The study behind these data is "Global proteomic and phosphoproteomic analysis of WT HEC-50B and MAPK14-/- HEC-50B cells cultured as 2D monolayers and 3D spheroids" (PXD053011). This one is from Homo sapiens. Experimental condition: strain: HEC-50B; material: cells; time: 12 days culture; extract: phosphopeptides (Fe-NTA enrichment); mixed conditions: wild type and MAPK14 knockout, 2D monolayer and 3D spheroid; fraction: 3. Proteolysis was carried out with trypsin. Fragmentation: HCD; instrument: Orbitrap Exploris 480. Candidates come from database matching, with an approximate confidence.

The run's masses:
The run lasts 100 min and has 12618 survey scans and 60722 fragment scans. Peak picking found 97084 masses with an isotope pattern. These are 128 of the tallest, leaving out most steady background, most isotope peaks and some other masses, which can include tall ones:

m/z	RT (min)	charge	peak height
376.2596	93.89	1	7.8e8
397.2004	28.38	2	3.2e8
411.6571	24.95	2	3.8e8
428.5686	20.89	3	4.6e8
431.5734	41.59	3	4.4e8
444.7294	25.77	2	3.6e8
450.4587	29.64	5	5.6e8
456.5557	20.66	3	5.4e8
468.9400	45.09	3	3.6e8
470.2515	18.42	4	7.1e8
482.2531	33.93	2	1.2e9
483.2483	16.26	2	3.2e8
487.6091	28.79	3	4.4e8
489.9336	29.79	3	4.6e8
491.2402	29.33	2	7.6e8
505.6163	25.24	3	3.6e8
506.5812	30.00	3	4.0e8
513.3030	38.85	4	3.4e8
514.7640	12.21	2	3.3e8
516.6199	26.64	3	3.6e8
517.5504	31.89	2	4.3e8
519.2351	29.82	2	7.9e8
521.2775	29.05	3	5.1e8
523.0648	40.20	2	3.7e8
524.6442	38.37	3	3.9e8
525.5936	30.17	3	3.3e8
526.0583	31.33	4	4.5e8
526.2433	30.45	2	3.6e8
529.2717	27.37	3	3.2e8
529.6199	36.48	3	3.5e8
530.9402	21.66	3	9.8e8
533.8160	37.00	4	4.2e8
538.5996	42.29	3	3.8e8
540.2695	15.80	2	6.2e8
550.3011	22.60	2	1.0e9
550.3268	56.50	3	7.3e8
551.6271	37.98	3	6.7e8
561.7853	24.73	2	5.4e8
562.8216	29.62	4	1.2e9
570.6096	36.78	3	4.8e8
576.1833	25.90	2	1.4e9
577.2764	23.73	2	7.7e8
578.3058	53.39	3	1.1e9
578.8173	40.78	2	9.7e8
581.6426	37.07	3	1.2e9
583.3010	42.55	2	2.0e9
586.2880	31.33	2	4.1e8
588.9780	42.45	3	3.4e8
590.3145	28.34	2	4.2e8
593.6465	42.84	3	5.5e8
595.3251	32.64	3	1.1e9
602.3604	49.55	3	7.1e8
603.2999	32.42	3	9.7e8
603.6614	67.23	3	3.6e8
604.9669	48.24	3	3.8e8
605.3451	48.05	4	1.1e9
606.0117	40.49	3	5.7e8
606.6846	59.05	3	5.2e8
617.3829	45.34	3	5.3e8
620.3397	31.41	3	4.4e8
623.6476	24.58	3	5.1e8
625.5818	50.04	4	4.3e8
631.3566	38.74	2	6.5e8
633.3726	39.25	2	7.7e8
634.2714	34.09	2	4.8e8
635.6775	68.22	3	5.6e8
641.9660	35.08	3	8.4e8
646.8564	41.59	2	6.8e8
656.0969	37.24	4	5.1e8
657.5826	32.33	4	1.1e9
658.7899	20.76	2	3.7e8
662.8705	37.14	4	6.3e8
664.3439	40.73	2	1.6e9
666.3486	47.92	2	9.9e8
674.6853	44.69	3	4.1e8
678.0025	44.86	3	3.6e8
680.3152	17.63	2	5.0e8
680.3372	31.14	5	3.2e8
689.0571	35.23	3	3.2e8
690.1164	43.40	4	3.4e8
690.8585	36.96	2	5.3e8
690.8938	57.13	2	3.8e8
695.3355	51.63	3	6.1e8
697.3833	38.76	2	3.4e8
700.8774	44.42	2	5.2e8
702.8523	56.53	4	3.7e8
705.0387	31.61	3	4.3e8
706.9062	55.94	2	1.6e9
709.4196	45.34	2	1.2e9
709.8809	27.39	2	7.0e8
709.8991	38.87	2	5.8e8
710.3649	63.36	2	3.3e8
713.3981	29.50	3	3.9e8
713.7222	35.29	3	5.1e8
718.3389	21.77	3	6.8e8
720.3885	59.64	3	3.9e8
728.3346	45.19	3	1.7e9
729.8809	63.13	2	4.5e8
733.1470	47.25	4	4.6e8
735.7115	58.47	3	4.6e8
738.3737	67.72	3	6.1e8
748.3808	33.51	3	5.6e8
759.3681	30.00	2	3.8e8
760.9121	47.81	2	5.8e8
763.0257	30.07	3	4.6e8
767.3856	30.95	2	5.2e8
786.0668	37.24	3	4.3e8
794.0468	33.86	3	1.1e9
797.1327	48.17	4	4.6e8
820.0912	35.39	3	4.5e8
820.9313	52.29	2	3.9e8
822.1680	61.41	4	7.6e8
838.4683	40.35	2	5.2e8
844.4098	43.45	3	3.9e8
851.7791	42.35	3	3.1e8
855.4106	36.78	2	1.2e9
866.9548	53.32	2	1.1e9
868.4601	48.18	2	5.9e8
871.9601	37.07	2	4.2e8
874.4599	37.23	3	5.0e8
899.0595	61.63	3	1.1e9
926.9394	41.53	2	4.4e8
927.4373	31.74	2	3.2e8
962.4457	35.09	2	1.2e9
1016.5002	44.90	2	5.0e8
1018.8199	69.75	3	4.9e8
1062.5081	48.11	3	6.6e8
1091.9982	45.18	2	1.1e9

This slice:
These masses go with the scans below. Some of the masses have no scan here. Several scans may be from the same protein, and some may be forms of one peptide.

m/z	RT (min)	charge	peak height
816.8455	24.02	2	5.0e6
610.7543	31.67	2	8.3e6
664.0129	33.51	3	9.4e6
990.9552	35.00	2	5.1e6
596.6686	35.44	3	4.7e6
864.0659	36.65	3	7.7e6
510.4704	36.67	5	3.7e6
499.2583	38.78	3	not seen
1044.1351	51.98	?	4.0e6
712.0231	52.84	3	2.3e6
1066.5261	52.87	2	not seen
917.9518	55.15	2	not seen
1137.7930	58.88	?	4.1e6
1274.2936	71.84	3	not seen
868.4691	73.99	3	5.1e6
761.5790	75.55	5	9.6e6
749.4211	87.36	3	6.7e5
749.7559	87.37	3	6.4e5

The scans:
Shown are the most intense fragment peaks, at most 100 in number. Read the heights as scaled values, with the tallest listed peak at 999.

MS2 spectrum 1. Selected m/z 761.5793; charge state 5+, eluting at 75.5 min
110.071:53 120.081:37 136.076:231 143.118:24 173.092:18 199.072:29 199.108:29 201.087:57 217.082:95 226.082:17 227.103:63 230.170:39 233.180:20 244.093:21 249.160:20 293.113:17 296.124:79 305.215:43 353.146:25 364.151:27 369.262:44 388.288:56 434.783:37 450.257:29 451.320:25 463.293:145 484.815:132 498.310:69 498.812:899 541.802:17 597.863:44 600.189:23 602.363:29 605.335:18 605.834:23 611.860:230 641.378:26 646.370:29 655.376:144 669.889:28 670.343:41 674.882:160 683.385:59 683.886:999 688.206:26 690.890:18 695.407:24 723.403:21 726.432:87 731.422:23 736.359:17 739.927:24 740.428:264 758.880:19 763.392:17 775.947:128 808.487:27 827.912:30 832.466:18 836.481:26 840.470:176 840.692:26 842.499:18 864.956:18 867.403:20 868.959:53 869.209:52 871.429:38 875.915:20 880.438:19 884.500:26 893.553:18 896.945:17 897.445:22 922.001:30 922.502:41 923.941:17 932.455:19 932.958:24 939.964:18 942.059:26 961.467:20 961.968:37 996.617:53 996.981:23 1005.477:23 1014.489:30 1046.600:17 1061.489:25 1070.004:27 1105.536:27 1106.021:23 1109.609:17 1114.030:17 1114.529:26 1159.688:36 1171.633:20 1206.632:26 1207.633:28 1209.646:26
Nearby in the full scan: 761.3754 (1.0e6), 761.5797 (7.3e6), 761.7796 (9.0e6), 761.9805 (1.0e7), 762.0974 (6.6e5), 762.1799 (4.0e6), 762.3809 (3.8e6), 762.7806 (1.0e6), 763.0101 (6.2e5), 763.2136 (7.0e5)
Possible peptides:
  [+304.2071]-K[+304.2071]MGAPESGLAEYLFDK[+304.2071]HTLGDS[+79.9663]DNES 50%
  [+304.2071]-K[+304.2071]MGAPESGLAEYLFDK[+304.2071]HTLGDSDNES[+79.9663] 30%
  [+304.2071]-K[+304.2071]MGAPESGLAEYLFDK[+304.2071]HT[+79.9663]LGDSDNES 15%
Source protein: Ferritin heavy chain (FTH1, P02794)
Peak assignments, assuming the first: 369.262 (b1++), 434.783 (b2++), 463.293 (b3++), 996.617 (b4), 498.812 (b4++), 611.860 (b6++), 655.376 (b7++), 683.886 (b8++), 740.428 (b9++), 775.947 (b10++), 840.470 (b11++), 922.001 (b12++), 217.082 (y2-H2O), 875.915 (y13-H3PO4++), 932.455 (y14-H3PO4++), 1114.030 (y17-H3PO4++), 646.370 (b7-H2O++), 674.882 (b8-H2O++), 731.422 (b9-H2O++), 173.092 (int AE-CO), 199.108 (int PE-CO), 201.087 (int AE), 226.082 (int NE-H2O), 227.103 (int PE), 244.093 (int NE), 293.113 (int EY), 364.151 (int AEY), 695.407 (int FDK[+304.2071]), 808.487 (int LFDK[+304.2071]), 832.466 (int FDK[+304.2071]H), 110.071 (immonium H), 120.081 (immonium F), 136.076 (immonium Y), 305.215 (cleaved tag), 922.502 (b12++ iso1), 932.958 (y14-H3PO4++ iso1), 1114.529 (y17-H3PO4++ iso1)

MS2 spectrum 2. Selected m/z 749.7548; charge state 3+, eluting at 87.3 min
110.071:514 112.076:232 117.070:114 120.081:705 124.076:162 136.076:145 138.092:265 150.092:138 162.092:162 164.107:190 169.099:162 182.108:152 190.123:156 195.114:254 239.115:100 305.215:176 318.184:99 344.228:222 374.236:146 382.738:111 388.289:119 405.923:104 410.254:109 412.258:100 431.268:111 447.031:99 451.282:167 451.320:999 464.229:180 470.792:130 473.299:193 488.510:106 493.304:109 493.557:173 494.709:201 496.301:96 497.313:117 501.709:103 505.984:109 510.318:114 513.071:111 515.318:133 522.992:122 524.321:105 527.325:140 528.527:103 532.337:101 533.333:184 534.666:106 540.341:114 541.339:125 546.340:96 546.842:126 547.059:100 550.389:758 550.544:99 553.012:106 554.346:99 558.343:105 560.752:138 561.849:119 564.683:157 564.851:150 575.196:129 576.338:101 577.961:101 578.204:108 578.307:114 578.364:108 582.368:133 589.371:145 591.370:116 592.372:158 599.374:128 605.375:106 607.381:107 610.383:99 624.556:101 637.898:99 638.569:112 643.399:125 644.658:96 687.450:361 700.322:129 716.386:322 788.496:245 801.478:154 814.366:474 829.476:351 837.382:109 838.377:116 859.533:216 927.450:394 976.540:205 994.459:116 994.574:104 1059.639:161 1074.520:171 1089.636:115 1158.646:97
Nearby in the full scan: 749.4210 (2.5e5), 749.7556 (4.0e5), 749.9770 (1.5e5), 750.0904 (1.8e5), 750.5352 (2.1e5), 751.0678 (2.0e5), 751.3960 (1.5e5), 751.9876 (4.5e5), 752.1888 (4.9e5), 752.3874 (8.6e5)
Possible peptides:
  [+304.2071]-S[+79.9663]VENLFLSLATHVK[+304.2071] picked at isotope +1 99%
Source protein: Synaptotagmin-like protein 3 (SYTL3, Q4VX76)
Peak assignments: 451.320 (y1), 550.389 (y2), 687.450 (y3), 344.228 (y3++), 788.496 (y4), 859.533 (y5), 1059.639 (y7), 700.322 (b3), 814.366 (b4), 927.450 (b5), 1074.520 (b6), 716.386 (b4-H3PO4), 829.476 (b5-H3PO4), 976.540 (b6-H3PO4), 1089.636 (b7-H3PO4), 110.071 (immonium H), 120.081 (immonium F), 305.215 (cleaved tag)

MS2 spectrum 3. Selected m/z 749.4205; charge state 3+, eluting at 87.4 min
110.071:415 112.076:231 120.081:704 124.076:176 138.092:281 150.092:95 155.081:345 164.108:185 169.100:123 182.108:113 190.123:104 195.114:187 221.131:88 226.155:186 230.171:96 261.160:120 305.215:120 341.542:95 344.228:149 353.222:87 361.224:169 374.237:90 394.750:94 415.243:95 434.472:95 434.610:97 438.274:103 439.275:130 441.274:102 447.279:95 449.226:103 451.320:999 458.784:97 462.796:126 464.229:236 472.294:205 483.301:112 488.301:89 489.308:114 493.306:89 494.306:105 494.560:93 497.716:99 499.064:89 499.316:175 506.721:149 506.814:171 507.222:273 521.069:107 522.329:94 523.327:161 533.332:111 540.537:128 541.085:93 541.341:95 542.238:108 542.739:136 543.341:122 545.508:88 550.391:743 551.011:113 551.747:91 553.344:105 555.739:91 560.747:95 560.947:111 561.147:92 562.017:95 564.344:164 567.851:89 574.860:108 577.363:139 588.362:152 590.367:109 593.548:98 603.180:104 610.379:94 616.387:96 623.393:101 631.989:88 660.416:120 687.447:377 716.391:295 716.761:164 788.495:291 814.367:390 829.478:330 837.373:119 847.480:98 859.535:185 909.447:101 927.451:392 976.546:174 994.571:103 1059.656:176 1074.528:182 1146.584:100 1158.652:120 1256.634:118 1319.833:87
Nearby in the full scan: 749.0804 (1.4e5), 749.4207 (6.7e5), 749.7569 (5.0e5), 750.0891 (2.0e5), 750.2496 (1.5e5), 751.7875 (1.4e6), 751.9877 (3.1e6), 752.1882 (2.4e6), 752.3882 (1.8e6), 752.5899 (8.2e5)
Possible peptides:
  [+304.2071]-S[+79.9663]VENLFLSLATHVK[+304.2071] 99%
Source protein: Synaptotagmin-like protein 3 (SYTL3, Q4VX76)
Peak assignments: 451.320 (y1), 550.391 (y2), 687.447 (y3), 344.228 (y3++), 788.495 (y4), 394.750 (y4++), 859.535 (y5), 1059.656 (y7), 814.367 (b4), 927.451 (b5), 1074.528 (b6), 716.391 (b4-H3PO4), 829.478 (b5-H3PO4), 909.447 (b5-H2O), 976.546 (b6-H3PO4), 1256.634 (b8-H2O), 716.761 (p-H3PO4+++), 110.071 (immonium H), 120.081 (immonium F), 305.215 (cleaved tag)

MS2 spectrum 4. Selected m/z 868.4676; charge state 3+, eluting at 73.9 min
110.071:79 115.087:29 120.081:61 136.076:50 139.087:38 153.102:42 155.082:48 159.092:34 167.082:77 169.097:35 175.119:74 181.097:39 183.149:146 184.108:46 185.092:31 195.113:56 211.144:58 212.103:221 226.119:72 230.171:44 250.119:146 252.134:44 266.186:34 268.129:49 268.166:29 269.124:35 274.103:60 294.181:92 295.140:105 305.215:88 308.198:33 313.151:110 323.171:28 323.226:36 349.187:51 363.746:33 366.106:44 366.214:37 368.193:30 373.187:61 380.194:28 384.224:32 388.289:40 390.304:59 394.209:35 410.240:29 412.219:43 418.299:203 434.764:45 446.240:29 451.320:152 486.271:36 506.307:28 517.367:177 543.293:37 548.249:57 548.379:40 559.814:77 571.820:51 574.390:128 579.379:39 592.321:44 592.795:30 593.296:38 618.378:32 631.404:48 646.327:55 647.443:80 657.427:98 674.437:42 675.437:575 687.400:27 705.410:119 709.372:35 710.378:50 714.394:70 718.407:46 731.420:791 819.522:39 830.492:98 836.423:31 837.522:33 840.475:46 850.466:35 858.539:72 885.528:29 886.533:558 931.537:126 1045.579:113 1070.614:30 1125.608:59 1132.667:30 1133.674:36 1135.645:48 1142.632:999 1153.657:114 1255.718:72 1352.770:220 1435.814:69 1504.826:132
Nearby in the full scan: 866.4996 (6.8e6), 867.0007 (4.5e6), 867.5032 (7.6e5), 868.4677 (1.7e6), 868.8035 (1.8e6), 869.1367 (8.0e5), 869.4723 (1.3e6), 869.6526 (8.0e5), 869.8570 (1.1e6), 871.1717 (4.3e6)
Possible peptides:
  [+304.2071]-LVGTPNPST[+79.9663]PLPNTVPQFIAR 98%
Source protein: RNA-binding protein with multiple splicing (RBPMS, Q93062)
Peak assignments: 175.119 (y1), 506.307 (y4), 731.420 (y6), 366.214 (y6++), 830.492 (y7), 931.537 (y8), 1045.579 (y9), 1142.632 (y10), 571.820 (y10++), 1255.718 (y11), 1352.770 (y12), 418.299 (b1), 517.367 (b2), 574.390 (b3), 675.437 (b4), 886.533 (b6), 1070.614 (b8), 714.394 (y6-NH3), 1125.608 (y10-NH3), 1435.814 (y13-H3PO4), 718.407 (y13-H3PO4++), 657.427 (b4-H2O), 1153.657 (b9-H3PO4), 390.304 (a1), 647.443 (a4), 858.539 (a6), 167.082 (int PS-H2O), 183.149 (int PL-CO), 184.108 (int PN-CO), 185.092 (int PS), 211.144 (int PL), 212.103 (int PN), 226.119 (int PQ), 295.140 (int TPN-H2O), 308.198 (int PLP), 313.151 (int TPN), 366.106 (int PST[+79.9663]), 373.187 (int PQF), 412.219 (int PNTV), 486.271 (int PQFI), 120.081 (immonium F), 305.215 (cleaved tag)

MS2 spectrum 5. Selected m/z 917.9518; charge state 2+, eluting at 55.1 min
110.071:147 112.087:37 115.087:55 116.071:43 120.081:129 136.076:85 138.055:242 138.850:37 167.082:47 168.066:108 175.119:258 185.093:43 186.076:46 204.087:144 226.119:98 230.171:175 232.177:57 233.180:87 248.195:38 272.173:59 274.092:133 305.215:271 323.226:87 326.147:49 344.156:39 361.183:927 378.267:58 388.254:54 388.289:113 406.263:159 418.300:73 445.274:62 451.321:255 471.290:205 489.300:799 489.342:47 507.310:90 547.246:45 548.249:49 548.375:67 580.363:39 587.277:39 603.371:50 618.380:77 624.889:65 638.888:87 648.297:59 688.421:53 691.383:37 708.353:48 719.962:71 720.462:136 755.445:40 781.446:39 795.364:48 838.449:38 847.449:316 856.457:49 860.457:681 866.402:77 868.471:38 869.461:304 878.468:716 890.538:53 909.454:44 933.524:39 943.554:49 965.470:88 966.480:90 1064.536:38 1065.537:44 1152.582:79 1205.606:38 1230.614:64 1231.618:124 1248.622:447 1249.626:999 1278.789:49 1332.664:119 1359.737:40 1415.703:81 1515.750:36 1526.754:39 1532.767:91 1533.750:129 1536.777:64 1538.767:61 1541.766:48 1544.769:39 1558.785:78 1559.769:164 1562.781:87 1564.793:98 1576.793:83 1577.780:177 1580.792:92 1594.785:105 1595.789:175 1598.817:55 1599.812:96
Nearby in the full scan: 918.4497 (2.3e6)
Possible peptides:
  [+304.2071]-TT[+79.9663]PSVVAFTADGER 98%
Source protein: Stress-70 protein, mitochondrial (HSPA9, P38646)
Peak assignments: 175.119 (y1), 361.183 (y3), 547.246 (y5), 648.297 (y6), 795.364 (y7), 866.402 (y8), 965.470 (y9), 1064.536 (y10), 1248.622 (y12), 406.263 (b1), 587.277 (b2), 344.156 (y3-NH3), 1230.614 (y12-H2O), 489.300 (b2-H3PO4), 378.267 (a1), 112.087 (immonium R-NH3), 120.081 (immonium F), 305.215 (cleaved tag), 966.480 (y9 iso1), 1065.537 (y10 iso1)

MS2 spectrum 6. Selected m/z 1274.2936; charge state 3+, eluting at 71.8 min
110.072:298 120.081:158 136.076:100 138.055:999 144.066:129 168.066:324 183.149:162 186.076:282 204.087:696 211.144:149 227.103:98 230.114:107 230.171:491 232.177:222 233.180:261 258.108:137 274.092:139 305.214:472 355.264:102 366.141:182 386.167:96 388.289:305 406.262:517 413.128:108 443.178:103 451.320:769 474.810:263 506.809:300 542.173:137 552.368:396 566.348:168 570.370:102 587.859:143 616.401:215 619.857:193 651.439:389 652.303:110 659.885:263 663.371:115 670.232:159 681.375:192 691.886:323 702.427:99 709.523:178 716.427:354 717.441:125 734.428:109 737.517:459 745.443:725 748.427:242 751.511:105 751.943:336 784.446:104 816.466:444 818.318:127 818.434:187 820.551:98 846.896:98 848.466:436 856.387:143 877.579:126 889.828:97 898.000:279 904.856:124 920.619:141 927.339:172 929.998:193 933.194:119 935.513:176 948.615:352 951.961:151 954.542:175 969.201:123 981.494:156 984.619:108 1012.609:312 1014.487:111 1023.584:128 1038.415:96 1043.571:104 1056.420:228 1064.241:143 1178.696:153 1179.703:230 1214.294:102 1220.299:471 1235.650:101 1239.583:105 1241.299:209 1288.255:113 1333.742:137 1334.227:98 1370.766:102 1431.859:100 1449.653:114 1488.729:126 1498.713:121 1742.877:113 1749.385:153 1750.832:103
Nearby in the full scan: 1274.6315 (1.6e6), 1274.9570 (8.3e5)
Possible peptides:
  [+304.2071]-K[+304.2071]M[+15.9949]GAPESGLAEYLFDK[+304.2071]HTLGDS[+79.9663]DNES picked at isotope +1 85%
  [+304.2071]-K[+304.2071]M[+15.9949]GAPESGLAEYLFDK[+304.2071]HT[+79.9663]LGDSDNES picked at isotope +1 5%
Source protein: Ferritin heavy chain (FTH1, P02794)
Peak assignments, assuming the first: 737.517 (b1), 1012.609 (b4), 506.809 (b4++), 619.857 (b6++), 663.371 (b7++), 691.886 (b8++), 748.427 (b9++), 848.466 (b11++), 929.998 (b12++), 1333.742 (b16++), 818.318 (y8-H3PO4), 1056.420 (y10-H3PO4), 1488.729 (y11-H3PO4), 1750.832 (y13-H3PO4), 820.551 (b2-CH4SO), 877.579 (b3-CH4SO), 948.615 (b4-CH4SO), 709.523 (a1), 984.619 (a4), 1241.299 (p-H3PO4+++), 110.072 (immonium H), 120.081 (immonium F), 136.076 (immonium Y), 305.214 (cleaved tag)

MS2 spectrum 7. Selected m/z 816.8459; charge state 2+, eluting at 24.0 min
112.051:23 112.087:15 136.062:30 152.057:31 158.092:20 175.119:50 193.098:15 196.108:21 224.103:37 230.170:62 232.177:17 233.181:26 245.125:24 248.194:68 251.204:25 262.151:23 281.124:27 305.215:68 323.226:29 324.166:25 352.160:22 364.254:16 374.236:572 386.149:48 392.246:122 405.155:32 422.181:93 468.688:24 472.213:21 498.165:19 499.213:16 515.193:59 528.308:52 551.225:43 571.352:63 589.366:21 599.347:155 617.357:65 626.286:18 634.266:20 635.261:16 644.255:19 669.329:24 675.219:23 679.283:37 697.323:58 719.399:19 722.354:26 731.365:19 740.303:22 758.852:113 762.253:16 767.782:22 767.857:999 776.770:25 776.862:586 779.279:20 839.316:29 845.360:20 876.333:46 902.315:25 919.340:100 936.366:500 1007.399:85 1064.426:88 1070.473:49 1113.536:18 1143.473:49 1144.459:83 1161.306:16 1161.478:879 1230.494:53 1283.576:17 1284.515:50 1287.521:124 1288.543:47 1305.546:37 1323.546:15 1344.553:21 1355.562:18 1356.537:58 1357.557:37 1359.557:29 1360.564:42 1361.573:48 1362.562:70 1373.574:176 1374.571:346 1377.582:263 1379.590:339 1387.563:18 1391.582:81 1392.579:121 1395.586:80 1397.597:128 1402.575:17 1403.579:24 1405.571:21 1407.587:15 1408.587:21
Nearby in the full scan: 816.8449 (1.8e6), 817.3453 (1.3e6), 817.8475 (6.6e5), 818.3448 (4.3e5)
Possible peptides:
  [+304.2071]-S[+79.9663]PGAPC[+57.0215]QEC[+57.0215]SR 99%
Source protein: E3 ubiquitin-protein ligase RNF216 (RNF216, Q9NWF9)
Peak assignments: 175.119 (y1), 262.151 (y2), 422.181 (y3), 551.225 (y4), 679.283 (y5), 839.316 (y6), 936.366 (y7), 468.688 (y7++), 1007.399 (y8), 1064.426 (y9), 1161.478 (y10), 472.213 (b1), 626.286 (b3), 697.323 (b4), 158.092 (y1-NH3), 245.125 (y2-NH3), 405.155 (y3-NH3), 919.340 (y7-NH3), 1143.473 (y10-H2O), 1144.459 (y10-NH3), 528.308 (b3-H3PO4), 599.347 (b4-H3PO4), 1113.536 (b8-H3PO4), 669.329 (a4), 767.857 (p-H3PO4++), 386.149 (int PC[+57.0215]Q), 515.193 (int PC[+57.0215]QE), 675.219 (int PC[+57.0215]QEC[+57.0215]), 762.253 (int PC[+57.0215]QEC[+57.0215]S), 112.087 (immonium R-NH3), 305.215 (cleaved tag)

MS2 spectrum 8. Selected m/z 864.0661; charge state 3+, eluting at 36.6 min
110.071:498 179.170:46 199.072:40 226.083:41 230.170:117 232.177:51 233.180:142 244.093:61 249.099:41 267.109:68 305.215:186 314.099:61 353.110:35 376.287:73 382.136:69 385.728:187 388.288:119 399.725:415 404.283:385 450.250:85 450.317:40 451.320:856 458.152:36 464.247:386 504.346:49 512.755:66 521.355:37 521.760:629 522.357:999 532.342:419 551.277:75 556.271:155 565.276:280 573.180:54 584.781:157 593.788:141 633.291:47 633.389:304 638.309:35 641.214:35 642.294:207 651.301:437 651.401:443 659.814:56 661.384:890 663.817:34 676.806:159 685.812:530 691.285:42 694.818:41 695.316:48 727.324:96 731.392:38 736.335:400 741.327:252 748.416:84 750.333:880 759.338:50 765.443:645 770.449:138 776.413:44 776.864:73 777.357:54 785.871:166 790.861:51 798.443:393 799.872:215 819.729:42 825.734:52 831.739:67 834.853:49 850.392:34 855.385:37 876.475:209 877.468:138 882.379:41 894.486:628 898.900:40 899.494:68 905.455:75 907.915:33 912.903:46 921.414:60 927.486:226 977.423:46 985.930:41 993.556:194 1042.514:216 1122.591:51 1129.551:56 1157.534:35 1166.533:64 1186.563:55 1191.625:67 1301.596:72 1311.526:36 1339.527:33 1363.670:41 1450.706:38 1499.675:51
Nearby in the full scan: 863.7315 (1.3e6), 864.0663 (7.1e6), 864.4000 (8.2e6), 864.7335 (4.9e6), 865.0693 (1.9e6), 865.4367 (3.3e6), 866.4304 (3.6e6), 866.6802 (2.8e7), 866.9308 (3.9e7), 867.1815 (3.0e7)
Possible peptides:
  [+304.2071]-VQEHEDSGDS[+79.9663]EVENEAK[+304.2071] 99%
Source protein: U3 small nucleolar RNA-associated protein 18 homolog (UTP18, Q9Y5J1)
Peak assignments: 451.320 (y1), 522.357 (y2), 651.401 (y3), 765.443 (y4), 894.486 (y5), 993.556 (y6), 1122.591 (y7), 404.283 (b1), 532.342 (b2), 661.384 (b3), 798.443 (b4), 399.725 (b4++), 927.486 (b5), 464.247 (b5++), 1042.514 (b6), 521.760 (b6++), 1129.551 (b7), 565.276 (b7++), 1186.563 (b8), 593.788 (b8++), 1301.596 (b9), 651.301 (b9++), 748.416 (y4-NH3), 876.475 (y5-H2O), 877.468 (y5-NH3), 1191.625 (y8-H3PO4), 1363.670 (y10-H3PO4), 1450.706 (y11-H3PO4), 512.755 (b6-H2O++), 556.271 (b7-H2O++), 584.781 (b8-H2O++), 642.294 (b9-H2O++), 685.812 (b10-H3PO4++), 750.333 (b11-H3PO4++), 799.872 (b12-H3PO4++), 921.414 (b14-H3PO4++), 985.930 (b15-H3PO4++), 376.287 (a1), 504.346 (a2), 633.389 (a3), 770.449 (a4), 899.494 (a5), 226.083 (int EN-H2O), 244.093 (int EN), 249.099 (int EH-H2O), 267.109 (int EH), 382.136 (int HED), 110.071 (immonium H), 305.215 (cleaved tag)

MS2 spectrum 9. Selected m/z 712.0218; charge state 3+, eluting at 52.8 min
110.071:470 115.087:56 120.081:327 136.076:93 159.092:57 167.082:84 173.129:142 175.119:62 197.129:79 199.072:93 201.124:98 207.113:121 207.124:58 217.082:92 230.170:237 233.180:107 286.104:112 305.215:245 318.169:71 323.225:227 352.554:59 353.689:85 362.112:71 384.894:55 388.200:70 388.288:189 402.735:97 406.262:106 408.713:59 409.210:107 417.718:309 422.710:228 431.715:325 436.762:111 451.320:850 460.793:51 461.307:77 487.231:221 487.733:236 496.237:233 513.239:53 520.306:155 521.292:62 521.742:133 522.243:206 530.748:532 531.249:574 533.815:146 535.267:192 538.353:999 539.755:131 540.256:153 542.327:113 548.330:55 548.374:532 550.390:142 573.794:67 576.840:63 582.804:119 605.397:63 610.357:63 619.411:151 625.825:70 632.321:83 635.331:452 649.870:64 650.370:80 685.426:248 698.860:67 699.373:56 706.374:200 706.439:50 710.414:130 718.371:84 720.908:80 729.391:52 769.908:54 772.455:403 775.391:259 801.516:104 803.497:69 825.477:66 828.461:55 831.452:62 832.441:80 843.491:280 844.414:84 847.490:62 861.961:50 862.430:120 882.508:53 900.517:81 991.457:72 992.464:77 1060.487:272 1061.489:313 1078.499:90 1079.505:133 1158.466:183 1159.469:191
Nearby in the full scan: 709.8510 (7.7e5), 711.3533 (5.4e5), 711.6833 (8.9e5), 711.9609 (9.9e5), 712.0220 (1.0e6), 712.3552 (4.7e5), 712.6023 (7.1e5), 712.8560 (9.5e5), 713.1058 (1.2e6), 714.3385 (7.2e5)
Possible peptides:
  [+304.2071]-TNDAS[+79.9663]SESIASFSK[+304.2071] picked at isotope +2 90%
  [+304.2071]-TNDASS[+79.9663]ESIASFSK[+304.2071] picked at isotope +2 5%
Source protein: STE20-related kinase adapter protein alpha (STRADA, Q7RTN6)
Peak assignments, assuming the first: 451.320 (y1), 538.353 (y2), 685.426 (y3), 772.455 (y4), 843.491 (y5), 406.262 (b1), 520.306 (b2), 635.331 (b3), 706.374 (b4), 825.477 (y5-H2O), 775.391 (b5-H3PO4), 862.430 (b6-H3PO4), 1078.499 (b8-H3PO4), 1158.466 (b8-H2O), 120.081 (immonium F), 305.215 (cleaved tag), 1079.505 (b8-H3PO4 iso1), 1159.469 (b8-H2O iso1)

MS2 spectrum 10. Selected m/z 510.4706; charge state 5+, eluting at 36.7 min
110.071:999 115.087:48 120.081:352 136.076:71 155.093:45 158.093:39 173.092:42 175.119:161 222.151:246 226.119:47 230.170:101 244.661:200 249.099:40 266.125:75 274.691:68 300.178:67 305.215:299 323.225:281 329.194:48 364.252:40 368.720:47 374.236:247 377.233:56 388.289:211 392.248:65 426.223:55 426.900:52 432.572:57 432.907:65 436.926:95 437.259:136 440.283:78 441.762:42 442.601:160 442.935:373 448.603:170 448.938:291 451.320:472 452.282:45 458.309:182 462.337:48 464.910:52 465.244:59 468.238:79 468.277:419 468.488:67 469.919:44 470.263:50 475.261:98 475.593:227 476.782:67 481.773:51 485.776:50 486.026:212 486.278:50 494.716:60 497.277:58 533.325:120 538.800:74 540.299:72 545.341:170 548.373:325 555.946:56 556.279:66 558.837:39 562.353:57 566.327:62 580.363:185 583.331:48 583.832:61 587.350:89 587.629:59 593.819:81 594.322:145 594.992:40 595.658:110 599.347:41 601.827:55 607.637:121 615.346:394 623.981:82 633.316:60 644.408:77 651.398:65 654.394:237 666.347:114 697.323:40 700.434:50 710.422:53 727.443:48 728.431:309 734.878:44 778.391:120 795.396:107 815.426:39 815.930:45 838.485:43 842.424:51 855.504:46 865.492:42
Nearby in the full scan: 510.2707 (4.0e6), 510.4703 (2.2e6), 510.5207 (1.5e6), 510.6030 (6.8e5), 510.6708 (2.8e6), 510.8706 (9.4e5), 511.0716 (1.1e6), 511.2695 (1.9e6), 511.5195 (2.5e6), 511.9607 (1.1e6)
Possible peptides:
  [+304.2071]-YFLHQSHEEREHAEK[+304.2071] 99%
Source protein: Ferritin heavy chain (FTH1, P02794)
Peak assignments: 451.320 (y1), 580.363 (y2), 651.398 (y3), 601.827 (y7++), 666.347 (y8++), 734.878 (y9++), 778.391 (y10++), 842.424 (y11++), 607.637 (y12+++), 468.277 (b1), 615.346 (b2), 728.431 (b3), 865.492 (b4), 497.277 (b5++), 587.629 (b11+++), 633.316 (b12+++), 562.353 (y2-H2O), 710.422 (b3-H2O), 440.283 (a1), 587.350 (a2), 700.434 (a3), 110.071 (immonium H), 120.081 (immonium F), 136.076 (immonium Y), 305.215 (cleaved tag)

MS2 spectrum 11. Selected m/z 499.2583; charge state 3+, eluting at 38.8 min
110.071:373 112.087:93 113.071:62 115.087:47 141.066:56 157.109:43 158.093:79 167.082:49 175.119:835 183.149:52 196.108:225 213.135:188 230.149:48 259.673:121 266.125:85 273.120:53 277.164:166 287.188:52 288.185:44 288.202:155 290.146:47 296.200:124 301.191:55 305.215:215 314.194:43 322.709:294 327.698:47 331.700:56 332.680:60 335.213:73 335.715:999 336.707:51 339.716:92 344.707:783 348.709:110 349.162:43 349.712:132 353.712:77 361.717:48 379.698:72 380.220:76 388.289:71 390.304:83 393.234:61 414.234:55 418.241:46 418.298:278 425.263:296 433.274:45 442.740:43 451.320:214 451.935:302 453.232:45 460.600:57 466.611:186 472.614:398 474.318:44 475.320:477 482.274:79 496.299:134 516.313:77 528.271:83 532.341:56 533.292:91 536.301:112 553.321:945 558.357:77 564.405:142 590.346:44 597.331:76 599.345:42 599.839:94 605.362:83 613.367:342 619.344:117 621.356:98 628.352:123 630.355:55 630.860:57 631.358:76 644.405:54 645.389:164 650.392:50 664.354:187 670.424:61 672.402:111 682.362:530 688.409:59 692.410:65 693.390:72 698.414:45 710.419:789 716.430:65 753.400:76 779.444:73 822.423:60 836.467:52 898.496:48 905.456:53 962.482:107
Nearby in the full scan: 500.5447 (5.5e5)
Possible peptides:
  [+304.2071]-LGTS[+79.9663]AEGAHLR 80%
  [+304.2071]-LGT[+79.9663]SAEGAHLR 20%
Source protein: Rab3 GTPase-activating protein catalytic subunit (RAB3GAP1, Q15042)
Peak assignments, assuming the first: 175.119 (y1), 288.202 (y2), 425.263 (y3), 213.135 (y3++), 496.299 (y4), 553.321 (y5), 277.164 (y5++), 682.362 (y6), 753.400 (y7), 418.298 (b1), 475.320 (b2), 157.109 (y1-H2O), 158.093 (y1-NH3), 664.354 (y6-H2O), 332.680 (y6-H2O++), 822.423 (y8-H3PO4), 558.357 (b3-H2O), 645.389 (b4-H3PO4), 716.430 (b5-H3PO4), 390.304 (a1), 266.125 (int GAH), 110.071 (immonium H), 112.087 (immonium R-NH3), 305.215 (cleaved tag)

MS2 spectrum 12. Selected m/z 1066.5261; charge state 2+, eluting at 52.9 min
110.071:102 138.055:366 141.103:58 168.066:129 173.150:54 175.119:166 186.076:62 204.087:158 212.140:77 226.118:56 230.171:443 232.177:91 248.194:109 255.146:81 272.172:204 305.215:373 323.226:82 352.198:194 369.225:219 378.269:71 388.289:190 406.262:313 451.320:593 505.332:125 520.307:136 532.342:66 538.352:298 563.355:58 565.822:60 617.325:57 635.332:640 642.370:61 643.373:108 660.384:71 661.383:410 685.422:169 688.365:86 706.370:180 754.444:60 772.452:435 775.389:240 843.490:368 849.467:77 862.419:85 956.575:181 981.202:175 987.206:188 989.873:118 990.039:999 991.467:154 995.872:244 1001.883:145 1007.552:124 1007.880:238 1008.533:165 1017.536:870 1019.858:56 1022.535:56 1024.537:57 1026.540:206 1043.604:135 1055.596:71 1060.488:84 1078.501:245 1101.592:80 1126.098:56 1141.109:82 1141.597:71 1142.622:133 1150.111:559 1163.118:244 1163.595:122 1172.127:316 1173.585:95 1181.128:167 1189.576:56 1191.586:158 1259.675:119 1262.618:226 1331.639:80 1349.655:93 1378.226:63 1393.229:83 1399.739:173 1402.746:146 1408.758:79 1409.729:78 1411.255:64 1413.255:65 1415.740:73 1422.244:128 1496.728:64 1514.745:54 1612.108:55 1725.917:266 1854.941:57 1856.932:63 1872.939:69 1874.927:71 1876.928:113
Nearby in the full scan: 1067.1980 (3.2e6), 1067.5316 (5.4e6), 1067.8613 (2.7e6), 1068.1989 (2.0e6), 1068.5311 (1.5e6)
Possible peptides:
  [+304.2071]-TNDAS[+79.9663]SESIASFSK[+304.2071] 95%
Source protein: STE20-related kinase adapter protein alpha (STRADA, Q7RTN6)
Peak assignments: 451.320 (y1), 538.352 (y2), 685.422 (y3), 772.452 (y4), 843.490 (y5), 956.575 (y6), 1043.604 (y7), 1259.675 (y9), 406.262 (b1), 520.307 (b2), 635.332 (b3), 706.370 (b4), 754.444 (y4-H2O), 1399.739 (y11-H3PO4), 617.325 (b3-H2O), 688.365 (b4-H2O), 775.389 (b5-H3PO4), 862.419 (b6-H3PO4), 991.467 (b7-H3PO4), 1078.501 (b8-H3PO4), 1191.586 (b9-H3PO4), 1262.618 (b10-H3PO4), 1349.655 (b11-H3PO4), 1496.728 (b12-H3PO4), 378.269 (a1), 1017.536 (p-H3PO4++), 305.215 (cleaved tag)

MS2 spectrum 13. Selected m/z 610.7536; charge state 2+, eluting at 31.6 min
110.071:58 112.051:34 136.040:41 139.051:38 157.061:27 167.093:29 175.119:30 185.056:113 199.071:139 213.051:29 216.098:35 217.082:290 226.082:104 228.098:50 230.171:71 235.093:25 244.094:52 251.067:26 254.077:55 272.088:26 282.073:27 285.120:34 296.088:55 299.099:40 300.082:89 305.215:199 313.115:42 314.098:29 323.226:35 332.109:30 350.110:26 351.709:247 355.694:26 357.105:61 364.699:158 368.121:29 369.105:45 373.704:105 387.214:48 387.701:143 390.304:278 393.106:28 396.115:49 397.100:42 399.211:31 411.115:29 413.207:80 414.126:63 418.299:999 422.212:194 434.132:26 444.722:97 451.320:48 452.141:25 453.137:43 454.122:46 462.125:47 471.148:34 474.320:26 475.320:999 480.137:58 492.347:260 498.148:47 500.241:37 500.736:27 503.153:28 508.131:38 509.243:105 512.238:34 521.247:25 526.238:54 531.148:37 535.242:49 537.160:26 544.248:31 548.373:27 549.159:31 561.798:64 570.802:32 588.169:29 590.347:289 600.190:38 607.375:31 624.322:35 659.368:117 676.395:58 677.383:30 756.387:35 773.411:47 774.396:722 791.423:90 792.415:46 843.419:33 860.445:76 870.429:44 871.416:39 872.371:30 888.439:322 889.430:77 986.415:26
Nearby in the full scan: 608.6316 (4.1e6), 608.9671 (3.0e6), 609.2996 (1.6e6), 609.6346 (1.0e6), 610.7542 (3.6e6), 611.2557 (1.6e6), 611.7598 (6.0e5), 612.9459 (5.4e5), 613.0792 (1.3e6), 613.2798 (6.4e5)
Possible peptides:
  [+304.2071]-LGDS[+79.9663]DNES 99%
Source protein: Ferritin heavy chain (FTH1, P02794)
Peak assignments: 235.093 (y2), 418.299 (b1), 475.320 (b2), 590.347 (b3), 872.371 (b5), 986.415 (b6), 217.082 (y2-H2O), 332.109 (y3-NH3), 659.368 (b4-H3PO4), 774.396 (b5-H3PO4), 888.439 (b6-H3PO4), 390.304 (a1), 216.098 (int NE-CO), 226.082 (int NE-H2O), 244.094 (int NE), 305.215 (cleaved tag)

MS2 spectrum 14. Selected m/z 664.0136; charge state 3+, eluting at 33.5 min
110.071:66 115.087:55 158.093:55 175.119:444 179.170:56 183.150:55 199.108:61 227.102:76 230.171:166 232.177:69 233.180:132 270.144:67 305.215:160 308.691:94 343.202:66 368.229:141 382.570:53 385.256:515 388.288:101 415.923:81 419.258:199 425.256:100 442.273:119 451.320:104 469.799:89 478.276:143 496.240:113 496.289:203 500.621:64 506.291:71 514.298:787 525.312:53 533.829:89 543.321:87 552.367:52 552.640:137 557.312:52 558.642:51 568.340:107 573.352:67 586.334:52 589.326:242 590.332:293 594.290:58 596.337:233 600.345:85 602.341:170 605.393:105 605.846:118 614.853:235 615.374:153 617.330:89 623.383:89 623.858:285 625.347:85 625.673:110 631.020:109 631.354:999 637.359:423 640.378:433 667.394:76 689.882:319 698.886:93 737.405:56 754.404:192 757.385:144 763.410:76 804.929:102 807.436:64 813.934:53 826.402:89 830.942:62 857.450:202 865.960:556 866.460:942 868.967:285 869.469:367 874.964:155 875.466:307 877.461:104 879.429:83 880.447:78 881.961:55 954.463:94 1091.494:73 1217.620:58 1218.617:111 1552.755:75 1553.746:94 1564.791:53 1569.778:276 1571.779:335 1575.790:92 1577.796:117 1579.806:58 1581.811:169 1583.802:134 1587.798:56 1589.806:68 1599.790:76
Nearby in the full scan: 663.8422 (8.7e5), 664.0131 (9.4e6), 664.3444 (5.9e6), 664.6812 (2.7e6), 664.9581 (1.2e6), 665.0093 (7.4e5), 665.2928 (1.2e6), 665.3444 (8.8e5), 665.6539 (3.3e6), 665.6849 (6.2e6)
Possible peptides:
  [+304.2071]-NSK[+304.2071]QS[+79.9663]QDEPLR 99%
Source protein: TAR DNA-binding protein 43 (TARDBP, Q13148)
Peak assignments: 175.119 (y1), 385.256 (y3), 514.298 (y4), 757.385 (y6), 1571.779 (y10), 419.258 (b1), 506.291 (b2), 469.799 (b3++), 533.829 (b4++), 617.330 (b5++), 158.093 (y1-NH3), 368.229 (y3-NH3), 496.289 (y4-H2O), 826.402 (y7-H3PO4), 954.463 (y8-H3PO4), 737.405 (y10-H3PO4++), 525.312 (b4-NH3++), 568.340 (b5-H3PO4++), 689.882 (b7-H3PO4++), 754.404 (b8-H3PO4++), 631.354 (p-H3PO4+++), 305.215 (cleaved tag)

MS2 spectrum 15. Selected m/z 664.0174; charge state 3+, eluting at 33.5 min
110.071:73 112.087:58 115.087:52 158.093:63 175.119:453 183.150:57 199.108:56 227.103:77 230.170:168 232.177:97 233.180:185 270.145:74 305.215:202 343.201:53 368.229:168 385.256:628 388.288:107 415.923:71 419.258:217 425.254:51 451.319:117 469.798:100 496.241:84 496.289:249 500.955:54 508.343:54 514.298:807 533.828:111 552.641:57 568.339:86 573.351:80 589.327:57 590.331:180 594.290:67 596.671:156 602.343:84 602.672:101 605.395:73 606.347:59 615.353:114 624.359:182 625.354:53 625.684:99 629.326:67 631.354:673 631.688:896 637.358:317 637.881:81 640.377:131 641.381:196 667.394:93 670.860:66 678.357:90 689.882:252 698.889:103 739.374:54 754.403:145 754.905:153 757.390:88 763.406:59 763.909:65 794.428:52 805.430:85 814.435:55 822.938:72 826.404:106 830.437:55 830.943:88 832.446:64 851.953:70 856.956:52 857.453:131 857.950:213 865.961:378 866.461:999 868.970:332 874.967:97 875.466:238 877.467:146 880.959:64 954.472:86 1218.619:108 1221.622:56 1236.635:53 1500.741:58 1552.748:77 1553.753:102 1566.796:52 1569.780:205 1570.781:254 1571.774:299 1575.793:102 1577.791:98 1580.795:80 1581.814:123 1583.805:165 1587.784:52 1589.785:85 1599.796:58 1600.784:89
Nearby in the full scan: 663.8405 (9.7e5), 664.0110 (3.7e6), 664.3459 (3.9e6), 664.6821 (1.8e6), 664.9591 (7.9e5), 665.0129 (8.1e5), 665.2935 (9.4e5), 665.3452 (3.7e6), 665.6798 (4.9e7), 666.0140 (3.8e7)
Same precursor as scan 14 and at about the same time. The peaks in common include that scan's b1, b3++, b4++, y1, y3, y4, y6 and y10.
Possible peptides:
  [+304.2071]-NSK[+304.2071]QS[+79.9663]QDEPLR 99%
Source protein: TAR DNA-binding protein 43 (TARDBP, Q13148)
Peak assignments: 175.119 (y1), 385.256 (y3), 514.298 (y4), 629.326 (y5), 757.390 (y6), 1571.774 (y10), 419.258 (b1), 469.798 (b3++), 533.828 (b4++), 158.093 (y1-NH3), 368.229 (y3-NH3), 496.289 (y4-H2O), 739.374 (y6-H2O), 826.404 (y7-H3PO4), 954.472 (y8-H3PO4), 1553.753 (y10-H2O), 568.339 (b5-H3PO4++), 689.882 (b7-H3PO4++), 754.403 (b8-H3PO4++), 631.354 (p-H3PO4+++), 112.087 (immonium R-NH3), 305.215 (cleaved tag), 631.688 (p-H3PO4+++ iso1), 754.905 (b8-H3PO4++ iso1)

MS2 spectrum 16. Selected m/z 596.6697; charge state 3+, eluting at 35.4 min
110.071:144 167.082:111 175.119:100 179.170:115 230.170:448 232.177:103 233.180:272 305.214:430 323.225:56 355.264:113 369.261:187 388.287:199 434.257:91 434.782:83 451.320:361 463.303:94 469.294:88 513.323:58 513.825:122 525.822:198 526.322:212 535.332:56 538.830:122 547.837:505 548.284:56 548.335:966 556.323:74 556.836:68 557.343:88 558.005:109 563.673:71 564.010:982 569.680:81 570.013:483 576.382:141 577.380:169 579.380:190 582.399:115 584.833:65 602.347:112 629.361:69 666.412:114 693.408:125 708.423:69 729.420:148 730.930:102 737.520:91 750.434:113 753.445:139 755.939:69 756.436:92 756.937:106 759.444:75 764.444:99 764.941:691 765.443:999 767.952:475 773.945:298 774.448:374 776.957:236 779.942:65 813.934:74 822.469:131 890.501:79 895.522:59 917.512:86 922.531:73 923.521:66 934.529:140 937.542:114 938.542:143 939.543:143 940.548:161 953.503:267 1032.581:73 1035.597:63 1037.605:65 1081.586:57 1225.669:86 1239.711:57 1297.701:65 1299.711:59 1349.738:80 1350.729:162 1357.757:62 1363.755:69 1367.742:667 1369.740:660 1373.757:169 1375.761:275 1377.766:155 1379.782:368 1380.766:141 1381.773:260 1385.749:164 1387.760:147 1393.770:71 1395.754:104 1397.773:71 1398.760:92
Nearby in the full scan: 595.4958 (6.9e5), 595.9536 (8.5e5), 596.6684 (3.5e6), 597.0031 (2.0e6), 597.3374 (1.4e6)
Possible peptides:
  [+304.2071]-K[+304.2071]MS[+79.9663]SSGAK[+304.2071] 99%
Source protein: 2',3'-cyclic-nucleotide 3'-phosphodiesterase (CNP, P09543)
Peak assignments: 451.320 (y1), 579.380 (y3), 666.412 (y4), 753.445 (y5), 737.520 (b1), 369.261 (b1++), 434.782 (b2++), 822.469 (y6-H3PO4), 953.503 (y7-H3PO4), 469.294 (b3-H3PO4++), 556.323 (b5-H3PO4++), 584.833 (b6-H3PO4++), 1239.711 (b7-H3PO4), 564.010 (p-H3PO4+++), 305.214 (cleaved tag)

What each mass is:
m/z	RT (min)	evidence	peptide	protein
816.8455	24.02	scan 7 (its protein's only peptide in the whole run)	[+304.2071]-S[+79.9663]PGAPC[+57.0215]QEC[+57.0215]SR	RNF216 (rests on one peptide)
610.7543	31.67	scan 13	[+304.2071]-LGDS[+79.9663]DNES	FTH1
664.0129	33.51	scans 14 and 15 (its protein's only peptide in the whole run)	[+304.2071]-NSK[+304.2071]QS[+79.9663]QDEPLR	TARDBP (rests on one peptide)
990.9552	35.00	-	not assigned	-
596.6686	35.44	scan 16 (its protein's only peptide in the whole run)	[+304.2071]-K[+304.2071]MS[+79.9663]SSGAK[+304.2071]	CNP (rests on one peptide)
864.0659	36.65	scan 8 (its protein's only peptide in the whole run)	[+304.2071]-VQEHEDSGDS[+79.9663]EVENEAK[+304.2071]	UTP18 (rests on one peptide)
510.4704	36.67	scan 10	[+304.2071]-YFLHQSHEEREHAEK[+304.2071]	FTH1
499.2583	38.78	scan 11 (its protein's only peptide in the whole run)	[+304.2071]-LGTS[+79.9663]AEGAHLR (site uncertain)	RAB3GAP1 (rests on one peptide)
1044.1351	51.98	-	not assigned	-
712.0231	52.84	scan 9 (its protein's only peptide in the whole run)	[+304.2071]-TNDAS[+79.9663]SESIASFSK[+304.2071] picked at isotope +2 (site uncertain)	STRADA (rests on one peptide)
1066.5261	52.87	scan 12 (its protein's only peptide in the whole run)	[+304.2071]-TNDAS[+79.9663]SESIASFSK[+304.2071]	STRADA (rests on one peptide)
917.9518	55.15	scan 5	[+304.2071]-TT[+79.9663]PSVVAFTADGER	HSPA9
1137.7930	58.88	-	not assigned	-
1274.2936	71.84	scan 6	[+304.2071]-K[+304.2071]M[+15.9949]GAPESGLAEYLFDK[+304.2071]HTLGDS[+79.9663]DNES picked at isotope +1 (site uncertain)	FTH1
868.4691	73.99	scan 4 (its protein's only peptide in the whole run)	[+304.2071]-LVGTPNPST[+79.9663]PLPNTVPQFIAR	RBPMS (rests on one peptide)
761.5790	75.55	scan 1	[+304.2071]-K[+304.2071]MGAPESGLAEYLFDK[+304.2071]HTLGDS[+79.9663]DNES (site uncertain)	FTH1
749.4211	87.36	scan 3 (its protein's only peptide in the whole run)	[+304.2071]-S[+79.9663]VENLFLSLATHVK[+304.2071]	SYTL3 (rests on one peptide)
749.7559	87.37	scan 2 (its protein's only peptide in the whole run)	[+304.2071]-S[+79.9663]VENLFLSLATHVK[+304.2071] picked at isotope +1	SYTL3 (rests on one peptide)

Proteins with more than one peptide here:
- Scans 1, 6, 10 and 13: 3 peptides of Ferritin heavy chain (FTH1, P02794). These scans cover residues 55-69 and 158-183 of its 183 residues.